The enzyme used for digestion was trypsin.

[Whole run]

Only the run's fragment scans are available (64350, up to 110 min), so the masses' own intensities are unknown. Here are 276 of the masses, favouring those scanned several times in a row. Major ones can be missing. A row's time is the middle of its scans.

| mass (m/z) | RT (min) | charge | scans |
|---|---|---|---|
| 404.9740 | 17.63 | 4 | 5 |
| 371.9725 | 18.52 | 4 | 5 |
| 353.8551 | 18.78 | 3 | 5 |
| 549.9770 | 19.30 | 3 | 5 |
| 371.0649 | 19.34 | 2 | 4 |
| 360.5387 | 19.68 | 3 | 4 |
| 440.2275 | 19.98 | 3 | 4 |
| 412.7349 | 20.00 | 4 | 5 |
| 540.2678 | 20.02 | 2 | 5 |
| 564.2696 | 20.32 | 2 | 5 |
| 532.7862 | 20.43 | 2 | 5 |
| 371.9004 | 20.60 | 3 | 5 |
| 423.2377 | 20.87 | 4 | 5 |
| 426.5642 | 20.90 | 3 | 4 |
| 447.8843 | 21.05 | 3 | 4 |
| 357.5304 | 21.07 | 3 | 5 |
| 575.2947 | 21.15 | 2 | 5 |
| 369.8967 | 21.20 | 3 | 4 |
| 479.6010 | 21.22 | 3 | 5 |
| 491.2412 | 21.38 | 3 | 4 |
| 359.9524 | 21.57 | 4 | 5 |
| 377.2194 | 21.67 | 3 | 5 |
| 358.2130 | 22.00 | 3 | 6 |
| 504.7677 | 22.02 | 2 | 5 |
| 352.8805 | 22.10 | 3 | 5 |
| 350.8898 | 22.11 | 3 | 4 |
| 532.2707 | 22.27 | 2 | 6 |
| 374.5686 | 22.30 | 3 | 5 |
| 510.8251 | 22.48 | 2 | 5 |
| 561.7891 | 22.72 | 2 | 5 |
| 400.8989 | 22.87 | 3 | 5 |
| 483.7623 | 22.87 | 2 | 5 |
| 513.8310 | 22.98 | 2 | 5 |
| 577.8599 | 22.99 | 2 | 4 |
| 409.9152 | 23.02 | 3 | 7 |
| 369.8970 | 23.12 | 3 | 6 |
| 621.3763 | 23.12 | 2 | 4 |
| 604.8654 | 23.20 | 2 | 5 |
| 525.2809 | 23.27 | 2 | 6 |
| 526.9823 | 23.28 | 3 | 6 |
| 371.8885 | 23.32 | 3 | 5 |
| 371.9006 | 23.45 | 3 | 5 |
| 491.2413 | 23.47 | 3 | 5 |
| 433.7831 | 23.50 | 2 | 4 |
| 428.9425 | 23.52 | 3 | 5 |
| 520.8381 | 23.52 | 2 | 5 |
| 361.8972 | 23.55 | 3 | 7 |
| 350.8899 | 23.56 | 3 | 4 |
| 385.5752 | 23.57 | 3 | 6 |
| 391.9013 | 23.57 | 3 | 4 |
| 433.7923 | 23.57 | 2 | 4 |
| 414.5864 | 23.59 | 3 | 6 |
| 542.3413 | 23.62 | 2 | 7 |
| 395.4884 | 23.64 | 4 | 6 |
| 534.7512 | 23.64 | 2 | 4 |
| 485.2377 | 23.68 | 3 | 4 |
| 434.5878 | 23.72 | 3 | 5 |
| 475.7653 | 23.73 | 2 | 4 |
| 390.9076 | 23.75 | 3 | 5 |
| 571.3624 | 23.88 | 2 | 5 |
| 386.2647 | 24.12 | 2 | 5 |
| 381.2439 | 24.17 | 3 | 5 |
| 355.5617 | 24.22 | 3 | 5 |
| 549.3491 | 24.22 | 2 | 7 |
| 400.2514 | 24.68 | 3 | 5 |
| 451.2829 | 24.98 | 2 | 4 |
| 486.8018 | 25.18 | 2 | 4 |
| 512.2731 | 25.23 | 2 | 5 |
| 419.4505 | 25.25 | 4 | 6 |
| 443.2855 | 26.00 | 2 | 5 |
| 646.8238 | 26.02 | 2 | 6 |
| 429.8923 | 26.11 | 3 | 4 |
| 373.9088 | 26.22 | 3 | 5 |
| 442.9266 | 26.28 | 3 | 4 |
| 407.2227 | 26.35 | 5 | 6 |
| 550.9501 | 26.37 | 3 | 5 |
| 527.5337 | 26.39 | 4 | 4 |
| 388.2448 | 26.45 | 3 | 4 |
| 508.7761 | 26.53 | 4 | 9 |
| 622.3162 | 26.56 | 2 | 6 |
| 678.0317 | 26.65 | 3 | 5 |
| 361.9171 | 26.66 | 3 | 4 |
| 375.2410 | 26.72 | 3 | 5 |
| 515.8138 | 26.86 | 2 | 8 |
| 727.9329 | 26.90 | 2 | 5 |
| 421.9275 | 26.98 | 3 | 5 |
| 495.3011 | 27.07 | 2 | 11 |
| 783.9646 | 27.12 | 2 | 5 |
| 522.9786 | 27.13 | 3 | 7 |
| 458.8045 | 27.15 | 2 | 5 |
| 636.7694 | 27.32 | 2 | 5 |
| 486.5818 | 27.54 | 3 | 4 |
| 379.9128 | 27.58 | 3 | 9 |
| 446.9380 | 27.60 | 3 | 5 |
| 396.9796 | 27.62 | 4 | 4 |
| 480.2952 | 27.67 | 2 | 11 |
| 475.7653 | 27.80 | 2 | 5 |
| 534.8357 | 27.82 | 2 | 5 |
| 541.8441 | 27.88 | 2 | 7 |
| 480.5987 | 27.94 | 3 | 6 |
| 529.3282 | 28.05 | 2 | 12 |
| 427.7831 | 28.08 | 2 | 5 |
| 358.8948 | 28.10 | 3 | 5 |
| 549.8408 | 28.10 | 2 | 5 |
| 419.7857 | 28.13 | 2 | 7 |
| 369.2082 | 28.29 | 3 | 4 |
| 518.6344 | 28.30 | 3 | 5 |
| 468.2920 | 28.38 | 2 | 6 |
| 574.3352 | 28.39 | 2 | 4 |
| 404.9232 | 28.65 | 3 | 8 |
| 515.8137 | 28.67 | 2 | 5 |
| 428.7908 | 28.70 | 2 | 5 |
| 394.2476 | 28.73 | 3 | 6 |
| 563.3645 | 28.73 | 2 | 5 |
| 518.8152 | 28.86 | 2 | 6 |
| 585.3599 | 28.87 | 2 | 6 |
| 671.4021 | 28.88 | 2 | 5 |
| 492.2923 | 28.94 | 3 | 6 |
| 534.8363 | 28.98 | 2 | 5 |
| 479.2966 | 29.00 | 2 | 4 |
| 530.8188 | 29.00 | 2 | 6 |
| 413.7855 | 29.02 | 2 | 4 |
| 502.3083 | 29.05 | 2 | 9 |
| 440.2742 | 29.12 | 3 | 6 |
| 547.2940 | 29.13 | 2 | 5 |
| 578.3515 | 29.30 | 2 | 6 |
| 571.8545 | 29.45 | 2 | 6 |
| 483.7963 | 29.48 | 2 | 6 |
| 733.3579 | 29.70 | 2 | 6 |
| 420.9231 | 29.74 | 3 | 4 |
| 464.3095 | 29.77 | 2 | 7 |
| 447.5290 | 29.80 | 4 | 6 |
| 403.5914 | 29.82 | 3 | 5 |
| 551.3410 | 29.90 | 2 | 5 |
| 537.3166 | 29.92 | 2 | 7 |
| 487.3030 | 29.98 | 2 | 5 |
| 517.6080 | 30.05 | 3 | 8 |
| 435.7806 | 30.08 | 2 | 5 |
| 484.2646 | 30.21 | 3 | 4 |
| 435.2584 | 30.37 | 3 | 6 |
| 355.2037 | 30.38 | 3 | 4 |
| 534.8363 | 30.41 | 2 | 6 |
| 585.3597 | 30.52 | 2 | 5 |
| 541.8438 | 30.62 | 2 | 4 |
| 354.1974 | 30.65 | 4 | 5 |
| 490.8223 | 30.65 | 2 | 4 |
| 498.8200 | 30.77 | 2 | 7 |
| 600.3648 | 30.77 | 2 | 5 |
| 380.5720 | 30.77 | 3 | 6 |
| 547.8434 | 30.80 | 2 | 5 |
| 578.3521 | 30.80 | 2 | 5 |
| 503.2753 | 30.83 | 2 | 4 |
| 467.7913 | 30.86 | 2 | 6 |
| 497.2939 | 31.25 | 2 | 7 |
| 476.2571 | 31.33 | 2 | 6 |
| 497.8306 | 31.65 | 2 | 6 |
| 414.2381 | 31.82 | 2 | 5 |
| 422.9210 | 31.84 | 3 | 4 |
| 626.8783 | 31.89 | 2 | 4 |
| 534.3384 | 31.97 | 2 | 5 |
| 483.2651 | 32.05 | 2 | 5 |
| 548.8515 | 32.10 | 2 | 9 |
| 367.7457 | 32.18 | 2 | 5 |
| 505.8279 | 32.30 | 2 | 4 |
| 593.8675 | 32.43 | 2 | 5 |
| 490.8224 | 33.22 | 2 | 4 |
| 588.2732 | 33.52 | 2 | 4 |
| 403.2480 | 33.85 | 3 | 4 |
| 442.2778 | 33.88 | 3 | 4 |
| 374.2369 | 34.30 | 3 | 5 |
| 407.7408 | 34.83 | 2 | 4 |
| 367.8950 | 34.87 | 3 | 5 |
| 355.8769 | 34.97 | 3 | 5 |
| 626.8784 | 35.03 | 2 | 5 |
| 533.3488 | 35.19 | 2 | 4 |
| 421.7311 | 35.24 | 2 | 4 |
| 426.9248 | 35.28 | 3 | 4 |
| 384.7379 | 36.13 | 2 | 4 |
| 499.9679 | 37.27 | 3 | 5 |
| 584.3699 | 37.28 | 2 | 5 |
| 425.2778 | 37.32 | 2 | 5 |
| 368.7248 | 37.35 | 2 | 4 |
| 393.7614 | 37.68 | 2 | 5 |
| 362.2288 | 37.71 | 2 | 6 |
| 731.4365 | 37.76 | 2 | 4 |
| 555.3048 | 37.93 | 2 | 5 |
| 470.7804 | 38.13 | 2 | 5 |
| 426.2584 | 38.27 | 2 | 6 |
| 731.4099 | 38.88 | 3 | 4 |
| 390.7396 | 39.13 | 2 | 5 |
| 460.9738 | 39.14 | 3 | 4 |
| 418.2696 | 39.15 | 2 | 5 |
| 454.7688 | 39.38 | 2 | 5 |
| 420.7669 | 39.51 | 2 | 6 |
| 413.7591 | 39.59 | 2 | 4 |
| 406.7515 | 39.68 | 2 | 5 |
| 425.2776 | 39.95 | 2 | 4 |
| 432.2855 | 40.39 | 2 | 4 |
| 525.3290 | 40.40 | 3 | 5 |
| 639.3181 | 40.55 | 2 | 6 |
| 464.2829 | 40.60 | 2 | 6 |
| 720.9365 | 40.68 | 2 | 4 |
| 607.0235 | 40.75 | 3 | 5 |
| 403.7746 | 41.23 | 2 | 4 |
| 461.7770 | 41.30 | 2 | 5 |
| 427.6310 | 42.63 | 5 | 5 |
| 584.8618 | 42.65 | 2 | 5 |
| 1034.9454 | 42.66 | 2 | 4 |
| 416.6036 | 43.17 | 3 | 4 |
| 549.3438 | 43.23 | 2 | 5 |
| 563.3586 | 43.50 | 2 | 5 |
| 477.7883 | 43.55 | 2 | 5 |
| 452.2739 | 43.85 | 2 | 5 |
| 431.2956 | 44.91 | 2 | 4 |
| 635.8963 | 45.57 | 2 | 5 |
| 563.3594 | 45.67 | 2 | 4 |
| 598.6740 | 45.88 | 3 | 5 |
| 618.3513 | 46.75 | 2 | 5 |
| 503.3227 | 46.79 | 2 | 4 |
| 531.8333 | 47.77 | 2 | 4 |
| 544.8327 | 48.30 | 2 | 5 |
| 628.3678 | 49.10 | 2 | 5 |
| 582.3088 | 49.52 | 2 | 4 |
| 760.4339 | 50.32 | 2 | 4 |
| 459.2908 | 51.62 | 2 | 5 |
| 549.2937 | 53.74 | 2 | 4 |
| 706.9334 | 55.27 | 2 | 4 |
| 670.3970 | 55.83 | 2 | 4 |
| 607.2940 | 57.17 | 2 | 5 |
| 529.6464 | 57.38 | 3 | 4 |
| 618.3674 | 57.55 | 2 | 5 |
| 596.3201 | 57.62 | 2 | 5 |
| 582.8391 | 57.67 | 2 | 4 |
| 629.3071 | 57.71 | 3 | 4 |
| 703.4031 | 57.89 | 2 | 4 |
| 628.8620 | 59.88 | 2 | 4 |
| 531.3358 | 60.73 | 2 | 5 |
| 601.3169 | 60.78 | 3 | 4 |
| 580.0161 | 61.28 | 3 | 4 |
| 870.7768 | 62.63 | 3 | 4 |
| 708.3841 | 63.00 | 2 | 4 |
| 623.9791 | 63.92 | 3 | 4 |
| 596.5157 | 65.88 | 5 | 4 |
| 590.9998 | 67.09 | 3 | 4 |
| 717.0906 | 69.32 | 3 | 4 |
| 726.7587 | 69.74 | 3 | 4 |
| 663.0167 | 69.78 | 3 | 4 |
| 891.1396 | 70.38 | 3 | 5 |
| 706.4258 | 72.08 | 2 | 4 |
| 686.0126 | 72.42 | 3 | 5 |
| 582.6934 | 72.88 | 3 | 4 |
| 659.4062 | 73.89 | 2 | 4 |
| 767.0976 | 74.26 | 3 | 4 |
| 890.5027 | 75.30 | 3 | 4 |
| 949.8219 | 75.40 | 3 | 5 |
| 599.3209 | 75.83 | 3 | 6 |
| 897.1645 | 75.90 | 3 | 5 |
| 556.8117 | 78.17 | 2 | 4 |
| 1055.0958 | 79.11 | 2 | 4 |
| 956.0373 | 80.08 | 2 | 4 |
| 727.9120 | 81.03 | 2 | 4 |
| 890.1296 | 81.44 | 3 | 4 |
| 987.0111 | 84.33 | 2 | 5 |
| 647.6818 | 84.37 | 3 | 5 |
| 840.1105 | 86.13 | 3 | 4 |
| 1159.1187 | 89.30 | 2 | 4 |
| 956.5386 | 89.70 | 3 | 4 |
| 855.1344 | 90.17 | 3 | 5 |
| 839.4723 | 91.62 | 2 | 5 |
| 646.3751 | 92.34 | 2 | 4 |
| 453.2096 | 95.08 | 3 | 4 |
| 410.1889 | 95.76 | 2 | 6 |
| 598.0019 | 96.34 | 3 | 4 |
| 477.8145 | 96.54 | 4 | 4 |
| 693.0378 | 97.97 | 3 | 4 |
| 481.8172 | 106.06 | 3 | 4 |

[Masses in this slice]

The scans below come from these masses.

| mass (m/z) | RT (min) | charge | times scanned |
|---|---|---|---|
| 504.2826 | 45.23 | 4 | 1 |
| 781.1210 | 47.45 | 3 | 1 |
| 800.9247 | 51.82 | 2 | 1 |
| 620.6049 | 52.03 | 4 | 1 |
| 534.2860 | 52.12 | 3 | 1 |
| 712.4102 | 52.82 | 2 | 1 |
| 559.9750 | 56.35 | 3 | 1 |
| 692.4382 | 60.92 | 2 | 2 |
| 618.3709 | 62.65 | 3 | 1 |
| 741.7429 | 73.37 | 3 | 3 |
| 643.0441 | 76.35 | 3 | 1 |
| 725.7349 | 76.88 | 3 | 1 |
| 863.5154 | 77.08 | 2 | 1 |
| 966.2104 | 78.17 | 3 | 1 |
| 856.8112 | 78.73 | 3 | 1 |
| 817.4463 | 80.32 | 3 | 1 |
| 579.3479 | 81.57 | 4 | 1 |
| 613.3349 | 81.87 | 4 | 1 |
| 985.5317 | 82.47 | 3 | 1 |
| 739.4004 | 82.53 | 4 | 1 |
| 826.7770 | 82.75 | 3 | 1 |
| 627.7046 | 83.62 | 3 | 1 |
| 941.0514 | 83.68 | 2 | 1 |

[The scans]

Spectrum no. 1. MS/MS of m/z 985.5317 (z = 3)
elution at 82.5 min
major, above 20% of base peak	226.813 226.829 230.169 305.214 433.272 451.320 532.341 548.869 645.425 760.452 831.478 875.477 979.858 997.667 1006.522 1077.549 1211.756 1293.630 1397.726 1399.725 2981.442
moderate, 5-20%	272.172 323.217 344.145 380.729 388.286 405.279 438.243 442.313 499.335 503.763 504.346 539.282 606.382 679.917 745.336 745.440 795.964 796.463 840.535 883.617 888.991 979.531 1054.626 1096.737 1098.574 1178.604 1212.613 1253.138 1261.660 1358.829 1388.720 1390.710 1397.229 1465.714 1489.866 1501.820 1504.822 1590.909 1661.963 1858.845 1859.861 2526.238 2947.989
Peak identities:
ion	m/z
y1 +K[TMTpro]	451.320
y2 +K[TMTpro]	883.617
y2^2	442.313
y3 +N	997.667
y3^2	499.335
y4 +V	1096.737
y4^2	548.869
y5 +D	1211.756
y5^2	606.382
y6 +F	1358.829
y6^2	679.917
y7 +M	1489.866
y7^2	745.440
y8 +T	1590.909
y8^2	795.964
y9 +A	1661.963
y9^2	831.478
y10^2 +D	888.991
y17^2	1261.660
b1 +[TMTpro]-Q	433.272
b2 +V	532.341
b3 +I	645.425
b4 +D	760.452
b5 +D	875.477
b6 +M	1006.522
b7 +A	1077.549
b8 +T	1178.604
b9 +D	1293.630
b11 +AT	1465.714
b14 +MFD	1858.845
y17-NH3^2	1253.138
a1	405.279
a2	504.346
precursor-H2O^3	979.531
precursor-NH3^3	979.858
int IDD	344.145
whole tag	305.214
y8^2 M+1	796.463
b14 M+1	1859.861
Ranking: {"[TMTpro]-QVIDDMATDATMFDVNK[TMTpro]K[TMTpro]": "almost certain, 99%"}

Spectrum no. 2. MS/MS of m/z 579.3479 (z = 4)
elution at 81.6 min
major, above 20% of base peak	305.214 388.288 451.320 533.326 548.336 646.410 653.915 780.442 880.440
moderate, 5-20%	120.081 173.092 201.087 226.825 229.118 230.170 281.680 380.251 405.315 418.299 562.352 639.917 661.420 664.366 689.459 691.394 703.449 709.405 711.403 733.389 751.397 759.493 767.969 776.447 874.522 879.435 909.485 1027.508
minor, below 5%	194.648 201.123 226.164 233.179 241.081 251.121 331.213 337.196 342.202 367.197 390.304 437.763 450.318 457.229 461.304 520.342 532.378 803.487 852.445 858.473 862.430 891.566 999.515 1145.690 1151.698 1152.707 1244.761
Peak identities:
ion	m/z
y1 +K[TMTpro]	451.320
y1^2	226.164
y3 +EE	709.405
y4 +A	780.442
y5 +E	909.485
b1 +[TMTpro]-I	418.299
b2 +D	533.326
b3 +L	646.410
b4 +L	759.493
b5 +D	874.522
b6^2 +K[TMTpro]	653.915
b7^2 +V	703.449
b8^2 +E	767.969
b9^2 +A	803.487
y2-H2O	562.352
y2-H2O^2	281.680
y3-H2O	691.394
a1	390.304
int EA-CO	173.092
int EA	201.087
int DL-CO	201.123
int DL	229.118
int DLL	342.202
int DLLD	457.229
int DK[TMTpro]-CO	520.342
int K[TMTpro]V	532.378
int DK[TMTpro]	548.336
int LDK[TMTpro]	661.420
int DK[TMTpro]VE	776.447
whole tag	305.214
Ranking: {"[TMTpro]-IDLLDK[TMTpro]VEAEEK[TMTpro]": "almost certain, 99%"}
Likely interfering peptide: [TMTpro]-IDMSEFMEK[TMTpro], 3+, precursor 579.97. Ions: b3 664.366, y3 711.403, b4 751.397, y4 858.473, b5 880.440, b6 1027.508

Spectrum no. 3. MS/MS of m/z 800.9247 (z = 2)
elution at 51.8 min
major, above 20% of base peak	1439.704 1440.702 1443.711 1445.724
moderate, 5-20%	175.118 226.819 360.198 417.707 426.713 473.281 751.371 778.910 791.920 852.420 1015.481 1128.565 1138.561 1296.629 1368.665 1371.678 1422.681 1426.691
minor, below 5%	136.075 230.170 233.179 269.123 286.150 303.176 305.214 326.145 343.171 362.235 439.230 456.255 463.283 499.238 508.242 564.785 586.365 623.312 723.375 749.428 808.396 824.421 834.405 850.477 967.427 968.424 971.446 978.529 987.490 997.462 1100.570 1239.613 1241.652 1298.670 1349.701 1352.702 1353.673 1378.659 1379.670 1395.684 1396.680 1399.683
Peak identities:
ion	m/z
y1 +R	175.118
y2 +Q	303.176
y3 +G	360.198
y4 +L	473.281
y5 +I	586.365
y6 +Y	749.428
y7 +T	850.477
y8 +Q	978.529
y9 +C[Carbamidomethyl]	1138.561
y10 +T	1239.613
b1 +[TMTpro]-G	362.235
b2 +T	463.283
b3 +C[Carbamidomethyl]	623.312
b4 +Q	751.371
b5 +T	852.420
b6 +Y	1015.481
b7 +I	1128.565
b8 +L	1241.652
b9 +G	1298.670
y2-NH3	286.150
y3-NH3	343.171
y4-NH3	456.255
b5-H2O	834.405
b6-H2O	997.462
a4	723.375
a5	824.421
a6	987.490
a7	1100.570
precursor-H2O^2	791.920
Imm-Y	136.075
whole tag	305.214
Ranking: {"[TMTpro]-GTC[Carbamidomethyl]QTYILGQR": "almost certain, 99%"}

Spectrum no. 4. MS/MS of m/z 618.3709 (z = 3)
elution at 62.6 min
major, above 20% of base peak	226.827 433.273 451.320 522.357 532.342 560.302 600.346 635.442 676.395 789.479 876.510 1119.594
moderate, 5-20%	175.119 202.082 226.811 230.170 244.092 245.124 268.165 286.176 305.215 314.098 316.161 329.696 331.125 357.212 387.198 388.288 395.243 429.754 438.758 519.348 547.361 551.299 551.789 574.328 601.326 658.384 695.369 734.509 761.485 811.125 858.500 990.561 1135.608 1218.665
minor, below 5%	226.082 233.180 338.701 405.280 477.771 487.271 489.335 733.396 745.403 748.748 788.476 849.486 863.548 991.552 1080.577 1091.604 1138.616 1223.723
Peak identities:
ion	m/z
y1 +K[TMTpro]	451.320
y2 +A	522.357
y3 +I	635.442
y4 +V	734.509
y5 +E	863.548
b1 +[TMTpro]-Q	433.273
b2 +V	532.342
b4 +SG	676.395
b5 +L	789.479
b6 +S	876.510
b7 +N	990.561
b8 +E	1119.594
b9 +V	1218.665
b4-H2O	658.384
b6-H2O	858.500
a1	405.280
a5	761.485
a8	1091.604
int SN	202.082
int NE-H2O	226.082
int NE	244.092
int SNE	331.125
int VSGL	357.212
whole tag	305.215
Ranking: {"[TMTpro]-QVSGLSNEVIAK[TMTpro]": "almost certain, 99%"}

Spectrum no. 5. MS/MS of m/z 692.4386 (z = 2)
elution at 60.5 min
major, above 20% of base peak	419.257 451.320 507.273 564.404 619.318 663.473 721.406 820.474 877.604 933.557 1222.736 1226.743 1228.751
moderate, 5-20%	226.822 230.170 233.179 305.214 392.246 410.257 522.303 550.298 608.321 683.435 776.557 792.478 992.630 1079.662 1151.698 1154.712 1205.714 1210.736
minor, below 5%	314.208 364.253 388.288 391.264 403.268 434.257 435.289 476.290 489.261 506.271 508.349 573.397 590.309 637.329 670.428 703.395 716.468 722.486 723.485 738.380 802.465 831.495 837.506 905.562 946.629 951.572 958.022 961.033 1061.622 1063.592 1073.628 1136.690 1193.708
Peak identities:
ion	m/z
y1 +K[TMTpro]	451.320
y2 +L	564.404
y3 +V	663.473
y4 +I	776.557
y5 +T	877.604
y6 +N[Deamidated]	992.630
b1 +[TMTpro]-S	392.246
b2 +N[Deamidated]	507.273
b3 +T	608.321
b4 +I	721.406
b5 +V	820.474
b6 +L	933.557
b2-H2O	489.261
b3-H2O	590.309
b4-H2O	703.395
b5-H2O	802.465
a1	364.253
a5	792.478
a6	905.562
precursor-H2O^2	683.435
int TIV	314.208
whole tag	305.214
Ranking: {"[TMTpro]-SN[Deamidated]TIVLK[TMTpro]": "almost certain, 99%"}

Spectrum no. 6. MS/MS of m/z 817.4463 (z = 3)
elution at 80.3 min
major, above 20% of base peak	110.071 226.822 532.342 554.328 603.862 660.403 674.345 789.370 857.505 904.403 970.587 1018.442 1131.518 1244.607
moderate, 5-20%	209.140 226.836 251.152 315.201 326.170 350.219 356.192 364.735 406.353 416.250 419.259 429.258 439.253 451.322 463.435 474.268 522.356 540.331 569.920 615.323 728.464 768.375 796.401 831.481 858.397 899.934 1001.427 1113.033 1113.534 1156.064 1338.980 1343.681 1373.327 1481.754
Peak identities:
ion	m/z
y4	474.268
y6 +AE	674.345
y7 +D	789.370
y8 +D	904.403
y9 +N	1018.442
y10 +L	1131.518
y11 +L	1244.607
y12 +V	1343.681
b1 +[TMTpro]-N	419.259
b2 +I	532.342
b4 +PV	728.464
b5 +E	857.505
b6 +L	970.587
b7^2 +H	554.328
b8^2 +V	603.862
b9^2 +L	660.403
b12^2 +LND	831.481
y3-NH3	356.192
y9-NH3	1001.427
int LH	251.152
int PVE	326.170
int LHV	350.219
int IPVE	439.253
Imm-H	110.071
Ranking: {"[TMTpro]-NIPVELHVLLNDDAETPTR": "almost certain, 99%"}

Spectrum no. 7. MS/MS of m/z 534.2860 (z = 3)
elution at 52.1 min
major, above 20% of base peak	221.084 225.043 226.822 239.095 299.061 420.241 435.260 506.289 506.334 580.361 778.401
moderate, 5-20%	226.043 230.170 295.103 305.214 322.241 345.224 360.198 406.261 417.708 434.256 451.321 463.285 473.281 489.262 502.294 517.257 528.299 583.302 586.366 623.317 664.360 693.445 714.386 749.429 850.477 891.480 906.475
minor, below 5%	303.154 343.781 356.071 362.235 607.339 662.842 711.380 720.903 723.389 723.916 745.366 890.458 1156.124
Same neutral mass as scan 3, in a different charge state and at about the same time. Shared peaks include that scan's b1, b2, b3, y3, y4, y5, y6 and y7.
Peak identities:
ion	m/z
y3 +GQR	360.198
y4 +L	473.281
y5 +I	586.366
y6 +Y	749.429
y7 +T	850.477
b1 +[TMTpro]-G	362.235
b2 +T	463.285
b3 +C[Carbamidomethyl]	623.317
whole tag	305.214
Ranking: {"[TMTpro]-GTC[Carbamidomethyl]QTYILGQR": "highly likely, 90%"}

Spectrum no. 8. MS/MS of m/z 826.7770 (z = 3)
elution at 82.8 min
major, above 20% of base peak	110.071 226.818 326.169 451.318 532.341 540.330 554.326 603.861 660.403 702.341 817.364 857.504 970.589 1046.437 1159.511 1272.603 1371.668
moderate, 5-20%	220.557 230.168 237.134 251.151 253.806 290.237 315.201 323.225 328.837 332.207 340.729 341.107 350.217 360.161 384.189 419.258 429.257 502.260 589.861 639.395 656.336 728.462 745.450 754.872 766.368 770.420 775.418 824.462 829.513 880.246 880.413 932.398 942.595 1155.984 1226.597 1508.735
Against scan 6, the neutral mass is about 27.99 Da heavier. The peaks in common include scan 6's b1, b2, b4, b5, b6, b7^2, b8^2 and b9^2. Moved by the same mass: scan 6's y4 to 502.260, y6 to 702.341, y7 to 817.364, y8 to 932.398, y9 to 1046.437.
Peak identities:
ion	m/z
y4	502.260
y6 +AE	702.341
y7 +D	817.364
y8 +D	932.398
y9 +N	1046.437
y10 +L	1159.511
y11 +L	1272.603
y12 +V	1371.668
y13 +H	1508.735
y13^2	754.872
b1 +[TMTpro]-N	419.258
b2 +I	532.341
b4 +PV	728.462
b5 +E	857.504
b6 +L	970.589
b7^2 +H	554.326
b8^2 +V	603.861
b9^2 +L	660.403
y3-NH3	384.189
a5	829.513
a6	942.595
int HV	237.134
int LH	251.151
int PVE	326.169
int LHV	350.217
Imm-H	110.071
Ranking: {"[TMTpro]-NIPVELHVLLNDDAETPT[Formyl]R": "more likely than not, 75%", "[TMTpro]-NIPVELHVLLNDDAET[Formyl]PTR": "less likely, 10%", "other": "less likely, 15%"}
Same sequence; the site is what is uncertain.

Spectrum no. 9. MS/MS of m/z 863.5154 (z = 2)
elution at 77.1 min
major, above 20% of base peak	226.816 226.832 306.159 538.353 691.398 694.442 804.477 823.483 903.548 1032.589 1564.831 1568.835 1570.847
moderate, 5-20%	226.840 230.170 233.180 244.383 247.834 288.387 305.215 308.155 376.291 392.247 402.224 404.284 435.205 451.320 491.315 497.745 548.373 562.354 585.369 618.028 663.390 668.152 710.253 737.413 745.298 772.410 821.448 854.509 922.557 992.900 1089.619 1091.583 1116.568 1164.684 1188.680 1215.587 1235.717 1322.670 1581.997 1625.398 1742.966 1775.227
Peak identities:
ion	m/z
y1 +K[TMTpro]	451.320
y2 +S	538.353
y4 +GV	694.442
y5 +E	823.483
y6 +V	922.557
y8 +EL	1164.684
y9 +A	1235.717
b1 +[TMTpro]-S	392.247
b2 +V	491.315
b3 +A	562.354
b4 +E	691.398
b5 +L	804.477
b6 +V	903.548
b7 +E	1032.589
b8 +G	1089.619
b9 +V	1188.680
precursor-H2O^2	854.509
whole tag	305.215
Ranking: {"[TMTpro]-SVAELVEGVSK[TMTpro]": "almost certain, 99%"}

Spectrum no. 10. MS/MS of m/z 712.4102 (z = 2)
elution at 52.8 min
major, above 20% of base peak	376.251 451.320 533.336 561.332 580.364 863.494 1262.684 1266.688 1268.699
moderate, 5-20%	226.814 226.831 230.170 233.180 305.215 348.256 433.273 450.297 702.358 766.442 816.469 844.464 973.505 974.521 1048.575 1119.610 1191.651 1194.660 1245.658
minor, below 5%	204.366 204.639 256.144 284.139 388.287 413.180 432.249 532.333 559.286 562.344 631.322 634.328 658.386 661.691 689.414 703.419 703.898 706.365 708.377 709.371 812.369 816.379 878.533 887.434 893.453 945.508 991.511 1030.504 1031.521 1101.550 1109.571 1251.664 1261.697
Peak identities:
ion	m/z
y1 +K[TMTpro]	451.320
y2 +E	580.364
y3 +W	766.442
y4 +P	863.494
y4^2	432.249
y6 +GQ	1048.575
b1 +[TMTpro]-A	376.251
b2 +G	433.273
b3 +Q	561.332
b4 +P	658.386
b5 +W	844.464
b6 +E	973.505
y5-NH3	974.521
a1	348.256
a3	533.336
a5	816.469
a6	945.508
precursor-NH3^2	703.898
int PW-CO	256.144
int PW	284.139
int PWE	413.180
whole tag	305.215
Ranking: {"[TMTpro]-AGQPWEK[TMTpro]": "almost certain, 99%"}

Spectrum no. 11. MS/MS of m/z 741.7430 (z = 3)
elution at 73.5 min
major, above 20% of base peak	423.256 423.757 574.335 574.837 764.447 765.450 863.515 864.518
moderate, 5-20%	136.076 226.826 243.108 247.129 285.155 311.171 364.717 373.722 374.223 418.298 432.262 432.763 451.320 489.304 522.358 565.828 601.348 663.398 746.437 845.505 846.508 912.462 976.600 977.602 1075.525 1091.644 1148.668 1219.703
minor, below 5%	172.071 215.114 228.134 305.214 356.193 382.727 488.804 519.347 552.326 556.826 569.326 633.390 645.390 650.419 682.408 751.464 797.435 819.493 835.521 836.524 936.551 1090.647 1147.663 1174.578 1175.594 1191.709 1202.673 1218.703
Peak identities:
ion	m/z
y1 +K[TMTpro]	451.320
y2 +A	522.358
y3 +Q	650.419
y4 +T	751.464
y6 +GQ	936.551
b2 +[TMTpro]-TY	569.326
b3 +L	682.408
b4 +D	797.435
b5 +D	912.462
b6 +Y	1075.525
y3-NH3	633.390
Imm-Y	136.076
whole tag	305.214
Ranking: {"[TMTpro]-TYLDDYVIGQTQAK[TMTpro]": "highly likely, 90%"}

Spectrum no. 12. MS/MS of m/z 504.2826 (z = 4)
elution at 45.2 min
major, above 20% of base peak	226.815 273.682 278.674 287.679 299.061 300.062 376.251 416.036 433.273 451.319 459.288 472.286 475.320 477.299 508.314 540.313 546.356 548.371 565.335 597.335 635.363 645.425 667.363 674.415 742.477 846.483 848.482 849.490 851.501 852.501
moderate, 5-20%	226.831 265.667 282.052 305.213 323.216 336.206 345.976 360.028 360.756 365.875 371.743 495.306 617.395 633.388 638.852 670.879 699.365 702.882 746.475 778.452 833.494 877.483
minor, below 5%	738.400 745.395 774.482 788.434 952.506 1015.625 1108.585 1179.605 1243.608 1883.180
Peak identities:
ion	m/z
y3^2 +LK[TMTpro]R	360.756
y6^2 +PM[Oxidation]D	540.313
y7^2 +N	597.335
y9^2 +GM[Oxidation]	699.365
b1 +[TMTpro]-A	376.251
b2 +V	475.320
b3 +A	546.356
b4 +A	617.395
b5 +G	674.415
y6-CH4SO	1015.625
y6-CH4SO^2	508.314
y7-CH4SO^2	565.335
y9-CH4SO^2	667.363
whole tag	305.213
Ranking: {"[TMTpro]-AVAAGM[Oxidation]NPM[Oxidation]DLK[TMTpro]R": "almost certain, 99%"}

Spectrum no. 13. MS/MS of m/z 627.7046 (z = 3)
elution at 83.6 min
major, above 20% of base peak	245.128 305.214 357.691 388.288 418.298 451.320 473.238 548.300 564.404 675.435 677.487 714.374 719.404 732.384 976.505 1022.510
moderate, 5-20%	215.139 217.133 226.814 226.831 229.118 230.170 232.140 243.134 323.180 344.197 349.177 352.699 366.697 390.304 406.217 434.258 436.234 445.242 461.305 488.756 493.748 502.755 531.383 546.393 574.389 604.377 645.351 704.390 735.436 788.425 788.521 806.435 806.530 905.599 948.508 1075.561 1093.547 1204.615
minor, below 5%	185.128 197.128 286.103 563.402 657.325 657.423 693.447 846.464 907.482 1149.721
Peak identities:
ion	m/z
y1 +K[TMTpro]	451.320
y2 +L	564.404
y3 +I	677.487
y4 +E	806.530
y5 +V	905.599
y7 +PF	1149.721
b1 +[TMTpro]-E	434.258
b2 +N	548.300
b3 +P	645.351
b4 +S	732.384
b6 +PF	976.505
b8 +VE	1204.615
y2-H2O	546.393
y4-H2O	788.521
b4-H2O	714.374
a4	704.390
a6	948.508
int EI-CO	215.139
int PF-CO	217.133
int VE	229.118
int EI	243.134
int PF	245.128
int PFV	344.197
int PFVE	473.238
int PSPFVE	657.325
whole tag	305.214
Ranking: {"[TMTpro]-ENPSPFVEILK[TMTpro]": "almost certain, 99%"}

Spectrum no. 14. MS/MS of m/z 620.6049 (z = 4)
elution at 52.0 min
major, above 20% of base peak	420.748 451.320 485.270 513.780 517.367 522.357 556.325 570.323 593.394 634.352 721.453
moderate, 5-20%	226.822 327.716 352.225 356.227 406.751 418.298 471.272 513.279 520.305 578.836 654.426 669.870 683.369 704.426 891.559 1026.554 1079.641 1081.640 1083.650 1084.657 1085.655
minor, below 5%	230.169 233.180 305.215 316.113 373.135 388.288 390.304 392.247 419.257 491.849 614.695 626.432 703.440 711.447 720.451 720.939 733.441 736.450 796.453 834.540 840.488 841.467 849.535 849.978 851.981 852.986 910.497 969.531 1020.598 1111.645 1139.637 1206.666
Peak identities:
ion	m/z
y1 +K[TMTpro]	451.320
y3^2 +K[TMTpro]V	491.849
y7^2	720.939
b1 +[TMTpro]-N	419.257
b2 +T	520.305
b3 +Y	683.369
b4 +L	796.453
b5 +N	910.497
whole tag	305.215
Ranking: {"[TMTpro]-NTYLNENTQDK[TMTpro]VK[TMTpro]": "highly likely, 90%"}
Likely interfering peptide: [TMTpro]-LVHGEEGLQAAK[TMTpro], 3+, precursor 620.70. Ions: b2 517.367, y2 522.357, y3 593.394, b3 654.426, b4 711.447, y4 721.453, y5 834.540, b5 840.488, y6 891.559, b6 969.531, y7 1020.598, b7 1026.554, b8 1139.637, y9 1206.666

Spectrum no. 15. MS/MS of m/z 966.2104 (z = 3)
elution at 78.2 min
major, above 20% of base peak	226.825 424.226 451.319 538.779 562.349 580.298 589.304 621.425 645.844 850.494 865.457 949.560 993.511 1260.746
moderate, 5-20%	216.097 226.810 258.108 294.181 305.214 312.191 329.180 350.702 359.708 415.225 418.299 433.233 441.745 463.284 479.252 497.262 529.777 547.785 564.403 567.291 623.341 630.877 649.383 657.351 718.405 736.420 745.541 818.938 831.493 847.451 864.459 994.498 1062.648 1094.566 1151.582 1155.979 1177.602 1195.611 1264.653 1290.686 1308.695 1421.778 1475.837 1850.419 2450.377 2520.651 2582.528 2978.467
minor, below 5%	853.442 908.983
Peak identities:
ion	m/z
y1 +K[TMTpro]	451.319
y2 +I	564.403
y3 +G	621.425
y5 +ND	850.494
y6 +V	949.560
y7 +L	1062.648
y9 +PT	1260.746
y9^2	630.877
y11 +NT	1475.837
b2 +[TMTpro]-GT	463.284
b3 +V	562.349
b4 +S	649.383
b5 +S	736.420
b6 +E	865.457
b7 +Q	993.511
b8 +T	1094.566
b9 +T	1195.611
b10 +I	1308.695
b11 +L	1421.778
b5-H2O	718.405
b6-H2O	847.451
b9-H2O	1177.602
b10-H2O	1290.686
int NT	216.097
int EQ	258.108
int PTL-H2O	294.181
int PTL	312.191
int LNT	329.180
whole tag	305.214
Ranking: {"[TMTpro]-GTVSSEQTTILNTPTLVNDGIK[TMTpro]": "almost certain, 99%"}

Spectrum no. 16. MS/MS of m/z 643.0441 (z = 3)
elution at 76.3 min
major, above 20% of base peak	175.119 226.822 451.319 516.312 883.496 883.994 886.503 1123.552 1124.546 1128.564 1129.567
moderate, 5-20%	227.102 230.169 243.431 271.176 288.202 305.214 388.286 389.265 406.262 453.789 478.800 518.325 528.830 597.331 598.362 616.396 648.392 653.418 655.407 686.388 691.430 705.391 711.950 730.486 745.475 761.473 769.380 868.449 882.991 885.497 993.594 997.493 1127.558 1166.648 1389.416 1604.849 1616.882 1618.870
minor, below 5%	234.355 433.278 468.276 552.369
Peak identities:
ion	m/z
y1 +R	175.119
y4^2 +VAK[TMTpro]	389.265
y5^2 +E	453.789
y7 +ME	1166.648
b1 +[TMTpro]-T	406.262
b3 +LE	648.392
b4 +L	761.473
whole tag	305.214
Ranking: {"[TMTpro]-TLELMEEVAK[TMTpro]R": "highly likely, 90%"}

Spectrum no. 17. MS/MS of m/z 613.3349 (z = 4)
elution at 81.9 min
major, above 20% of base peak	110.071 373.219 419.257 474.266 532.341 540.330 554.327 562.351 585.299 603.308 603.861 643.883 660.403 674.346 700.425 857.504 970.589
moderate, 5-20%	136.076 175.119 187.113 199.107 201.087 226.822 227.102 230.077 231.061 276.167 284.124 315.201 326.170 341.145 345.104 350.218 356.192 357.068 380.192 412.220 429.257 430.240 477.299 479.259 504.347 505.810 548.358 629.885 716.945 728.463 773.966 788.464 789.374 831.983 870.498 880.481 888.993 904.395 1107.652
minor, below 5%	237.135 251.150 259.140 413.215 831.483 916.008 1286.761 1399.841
The same neutral mass as scan 6, at another charge, but 2 min later. The peaks in common include scan 6's b7^2, b8^2, b9^2, b12^2, y4, y6, y7 and y8.
Peak identities:
ion	m/z
y1 +R	175.119
y2 +T	276.167
y3 +P	373.219
y3^2	187.113
y4 +T	474.266
y5 +E	603.308
y6 +A	674.346
y7 +D	789.374
y8 +D	904.395
b1 +[TMTpro]-N	419.257
b2 +I	532.341
b4 +PV	728.463
b5 +E	857.504
b6 +L	970.589
b7 +H	1107.652
b7^2	554.327
b8^2 +V	603.861
b9^2 +L	660.403
b10^2 +L	716.945
b11^2 +N	773.966
b12^2 +D	831.483
b13^2 +D	888.993
y2-NH3	259.140
y3-NH3	356.192
y5-H2O	585.299
b13-NH3^2	880.481
b14-NH3^2	916.008
a2	504.347
int TP	199.107
int AE	201.087
int ND	230.077
int DD	231.061
int HV	237.135
int LH	251.150
int PVE	326.170
int NDD	345.104
int LHV	350.218
int ELH	380.192
int VELH	479.259
Imm-H	110.071
Ranking: {"[TMTpro]-NIPVELHVLLNDDAETPTR": "almost certain, 99%"}

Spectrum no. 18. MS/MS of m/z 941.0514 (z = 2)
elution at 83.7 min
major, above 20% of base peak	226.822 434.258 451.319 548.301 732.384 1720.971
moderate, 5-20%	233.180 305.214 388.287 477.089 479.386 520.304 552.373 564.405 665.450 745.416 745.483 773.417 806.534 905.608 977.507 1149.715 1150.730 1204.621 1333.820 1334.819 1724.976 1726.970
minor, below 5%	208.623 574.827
The same neutral mass as scan 13, in a different charge state and at about the same time. The peaks in common include that scan's b2, b4, b8, y1, y2, y4, y5 and y7.
Peak identities:
ion	m/z
y1 +K[TMTpro]	451.319
y2 +L	564.405
y4 +EI	806.534
y5 +V	905.608
y7 +PF	1149.715
y9 +PS	1333.820
b1 +[TMTpro]-E	434.258
b2 +N	548.301
b4 +PS	732.384
b8	1204.621
a2	520.304
whole tag	305.214
Ranking: {"[TMTpro]-ENPSPFVEILK[TMTpro]": "almost certain, 99%"}

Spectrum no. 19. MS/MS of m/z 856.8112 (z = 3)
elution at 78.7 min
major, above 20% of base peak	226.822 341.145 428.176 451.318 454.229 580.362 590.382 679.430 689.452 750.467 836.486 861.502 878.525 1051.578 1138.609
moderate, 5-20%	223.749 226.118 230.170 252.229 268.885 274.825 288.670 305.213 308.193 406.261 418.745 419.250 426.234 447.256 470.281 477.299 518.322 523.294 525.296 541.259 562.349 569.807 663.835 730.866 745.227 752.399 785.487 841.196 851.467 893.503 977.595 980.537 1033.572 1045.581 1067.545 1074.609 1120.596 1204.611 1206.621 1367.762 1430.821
Peak identities:
ion	m/z
y1 +K[TMTpro]	451.318
y2 +E	580.362
y3 +V	679.430
y4 +A	750.467
y5 +Q	878.525
y6 +V	977.595
y10	1430.821
b1 +[TMTpro]-T	406.261
b2 +A	477.299
b3 +L	590.382
b4 +V	689.452
b5 +M[Oxidation]	836.486
b6 +G	893.503
b7 +S	980.537
b8 +A	1051.578
b9 +S	1138.609
y2-H2O	562.349
y5-NH3	861.502
b8-H2O	1033.572
b9-CH4SO	1074.609
b9-H2O	1120.596
int PQ	226.118
int PQD	341.145
int SPQD	428.176
int PQDL	454.229
whole tag	305.213
Ranking: {"[TMTpro]-TALVM[Oxidation]GSASPQDLVQAVEK[TMTpro]": "almost certain, 99%"}

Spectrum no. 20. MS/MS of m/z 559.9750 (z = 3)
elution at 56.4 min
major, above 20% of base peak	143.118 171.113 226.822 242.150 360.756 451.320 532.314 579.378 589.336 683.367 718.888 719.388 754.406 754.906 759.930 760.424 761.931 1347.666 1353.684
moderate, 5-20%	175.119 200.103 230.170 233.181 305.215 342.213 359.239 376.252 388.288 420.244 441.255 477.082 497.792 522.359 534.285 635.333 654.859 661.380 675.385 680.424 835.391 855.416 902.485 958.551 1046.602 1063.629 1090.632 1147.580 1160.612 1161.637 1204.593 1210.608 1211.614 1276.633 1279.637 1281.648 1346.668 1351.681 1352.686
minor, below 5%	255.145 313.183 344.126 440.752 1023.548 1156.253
Peak identities:
ion	m/z
y1 +R	175.119
y3^2 +LK[TMTpro]	360.756
y6 +PMD	1063.629
y6^2	532.314
y7^2 +N	589.336
y8^2 +M	654.859
y9^2 +G	683.367
y10^2 +A	718.888
y11^2 +A	754.406
b2 +AV	171.113
b3 +A	242.150
b4 +A	313.183
y6-NH3	1046.602
a2	143.118
int AAG	200.103
int PMD	344.126
whole tag	305.215
y10^2 M+1	719.388
y11^2 M+1	754.906
Ranking: {"AVAAGMNPMDLK[TMTpro]R": "almost certain, 99%"}

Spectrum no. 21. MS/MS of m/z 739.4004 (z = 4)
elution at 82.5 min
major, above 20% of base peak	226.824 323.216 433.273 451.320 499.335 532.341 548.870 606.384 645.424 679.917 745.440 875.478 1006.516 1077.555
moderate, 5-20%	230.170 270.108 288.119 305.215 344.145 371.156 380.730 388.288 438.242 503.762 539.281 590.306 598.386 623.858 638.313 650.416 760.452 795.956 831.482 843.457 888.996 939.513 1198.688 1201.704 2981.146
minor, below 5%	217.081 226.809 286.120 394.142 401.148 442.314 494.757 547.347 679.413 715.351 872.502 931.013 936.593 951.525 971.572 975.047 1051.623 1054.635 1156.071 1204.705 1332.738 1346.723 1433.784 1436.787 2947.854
Same neutral mass as scan 1, in a different charge state and at about the same time. Shared peaks include scan 1's y3^2, y4^2, y5^2, y6^2, y7^2, y8^2, y9^2 and y10^2.
Peak identities:
ion	m/z
y1 +K[TMTpro]	451.320
y2^2 +K[TMTpro]	442.314
y3^2 +N	499.335
y4^2 +V	548.870
y5^2 +D	606.384
y6^2 +F	679.917
y7^2 +M	745.440
y8^2 +T	795.956
y9^2 +A	831.482
y10^2 +D	888.996
y11^2 +T	939.513
b1 +[TMTpro]-Q	433.273
b2 +V	532.341
b3 +I	645.424
b4 +D	760.452
b5 +D	875.478
b6 +M	1006.516
b7 +A	1077.555
int TD	217.081
int ATD-H2O	270.108
int ATD	288.119
int IDD	344.145
int MFD	394.142
whole tag	305.215
Ranking: {"[TMTpro]-QVIDDMATDATMFDVNK[TMTpro]K[TMTpro]": "almost certain, 99%"}

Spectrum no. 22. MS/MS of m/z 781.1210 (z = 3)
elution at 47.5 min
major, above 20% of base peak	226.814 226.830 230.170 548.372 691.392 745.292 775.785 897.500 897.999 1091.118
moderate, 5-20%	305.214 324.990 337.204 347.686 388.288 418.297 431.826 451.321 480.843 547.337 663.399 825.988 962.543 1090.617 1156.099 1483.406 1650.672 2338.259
Peak identities:
ion	m/z
y1 +K[TMTpro]	451.321
y2 +P	548.372
y9^2	825.988
y11^2 +GS	897.999
y12^2 +E	962.543
b1 +[TMTpro]-L	418.297
b2 +E	547.337
b4 +GS	691.392
b11^2	897.500
a4	663.399
whole tag	305.214
Ranking: {"[TMTpro]-LEGSPTNTQEK[TMTpro]PK[TMTpro]": "more likely than not, 80%", "other": "less likely, 20%"}

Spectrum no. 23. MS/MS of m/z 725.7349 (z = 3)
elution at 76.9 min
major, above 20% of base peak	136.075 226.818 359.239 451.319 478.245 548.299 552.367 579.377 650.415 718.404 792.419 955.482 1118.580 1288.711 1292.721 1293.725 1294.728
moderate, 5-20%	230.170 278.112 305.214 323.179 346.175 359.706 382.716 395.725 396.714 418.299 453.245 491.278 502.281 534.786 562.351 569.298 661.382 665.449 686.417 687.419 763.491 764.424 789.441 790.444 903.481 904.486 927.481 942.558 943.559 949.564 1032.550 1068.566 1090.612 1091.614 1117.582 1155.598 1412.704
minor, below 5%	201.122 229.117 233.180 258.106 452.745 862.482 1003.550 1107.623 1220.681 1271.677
Peak identities:
ion	m/z
y1 +K[TMTpro]	451.319
y2 +Q	579.377
y3 +A	650.415
y4 +I	763.491
y6 +GE	949.564
y8 +SA	1107.623
b2 +[TMTpro]-GE	491.278
b3 +G	548.299
b5 +PF	792.419
b6 +Y	955.482
b7 +L	1068.566
b8 +S	1155.598
b11 +AGE	1412.704
y2-NH3	562.351
y8-NH3	1090.612
a5	764.424
int LS	201.122
int AGE	258.106
Imm-Y	136.075
whole tag	305.214
Ranking: {"[TMTpro]-GEGPFYLSAGEIAQK[TMTpro]": "almost certain, 99%"}
Likely interfering peptide: [TMTpro]-GGELGANVDIYNLTK[TMTpro], 3+, precursor 724.74. Ions: y2 552.367, b4 661.382, y3 665.449, b5 718.404, b6 789.441, b7 903.481, y5 942.558, b9 1117.582

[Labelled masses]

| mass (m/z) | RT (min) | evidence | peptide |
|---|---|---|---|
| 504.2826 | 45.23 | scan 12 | [TMTpro]-AVAAGM[Oxidation]NPM[Oxidation]DLK[TMTpro]R |
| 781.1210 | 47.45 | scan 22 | [TMTpro]-LEGSPTNTQEK[TMTpro]PK[TMTpro] (uncertain) |
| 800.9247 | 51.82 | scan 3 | [TMTpro]-GTC[Carbamidomethyl]QTYILGQR |
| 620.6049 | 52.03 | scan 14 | [TMTpro]-NTYLNENTQDK[TMTpro]VK[TMTpro] |
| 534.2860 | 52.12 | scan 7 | [TMTpro]-GTC[Carbamidomethyl]QTYILGQR |
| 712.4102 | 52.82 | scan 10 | [TMTpro]-AGQPWEK[TMTpro] |
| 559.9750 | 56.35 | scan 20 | AVAAGMNPMDLK[TMTpro]R |
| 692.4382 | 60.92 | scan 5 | [TMTpro]-SN[Deamidated]TIVLK[TMTpro] |
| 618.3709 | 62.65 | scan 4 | [TMTpro]-QVSGLSNEVIAK[TMTpro] |
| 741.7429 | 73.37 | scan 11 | [TMTpro]-TYLDDYVIGQTQAK[TMTpro] |
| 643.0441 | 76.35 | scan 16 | [TMTpro]-TLELMEEVAK[TMTpro]R |
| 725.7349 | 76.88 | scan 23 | [TMTpro]-GEGPFYLSAGEIAQK[TMTpro] |
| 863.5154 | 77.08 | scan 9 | [TMTpro]-SVAELVEGVSK[TMTpro] |
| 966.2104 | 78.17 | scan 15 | [TMTpro]-GTVSSEQTTILNTPTLVNDGIK[TMTpro] |
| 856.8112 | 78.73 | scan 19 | [TMTpro]-TALVM[Oxidation]GSASPQDLVQAVEK[TMTpro] |
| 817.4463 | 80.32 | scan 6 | [TMTpro]-NIPVELHVLLNDDAETPTR |
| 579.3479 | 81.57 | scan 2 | [TMTpro]-IDLLDK[TMTpro]VEAEEK[TMTpro] |
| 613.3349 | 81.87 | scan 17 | [TMTpro]-NIPVELHVLLNDDAETPTR |
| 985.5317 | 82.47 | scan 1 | [TMTpro]-QVIDDMATDATMFDVNK[TMTpro]K[TMTpro] |
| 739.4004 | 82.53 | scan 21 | [TMTpro]-QVIDDMATDATMFDVNK[TMTpro]K[TMTpro] |
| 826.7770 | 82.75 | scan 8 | [TMTpro]-NIPVELHVLLNDDAETPT[Formyl]R (site uncertain) |
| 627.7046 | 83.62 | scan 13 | [TMTpro]-ENPSPFVEILK[TMTpro] |
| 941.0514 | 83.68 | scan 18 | [TMTpro]-ENPSPFVEILK[TMTpro] |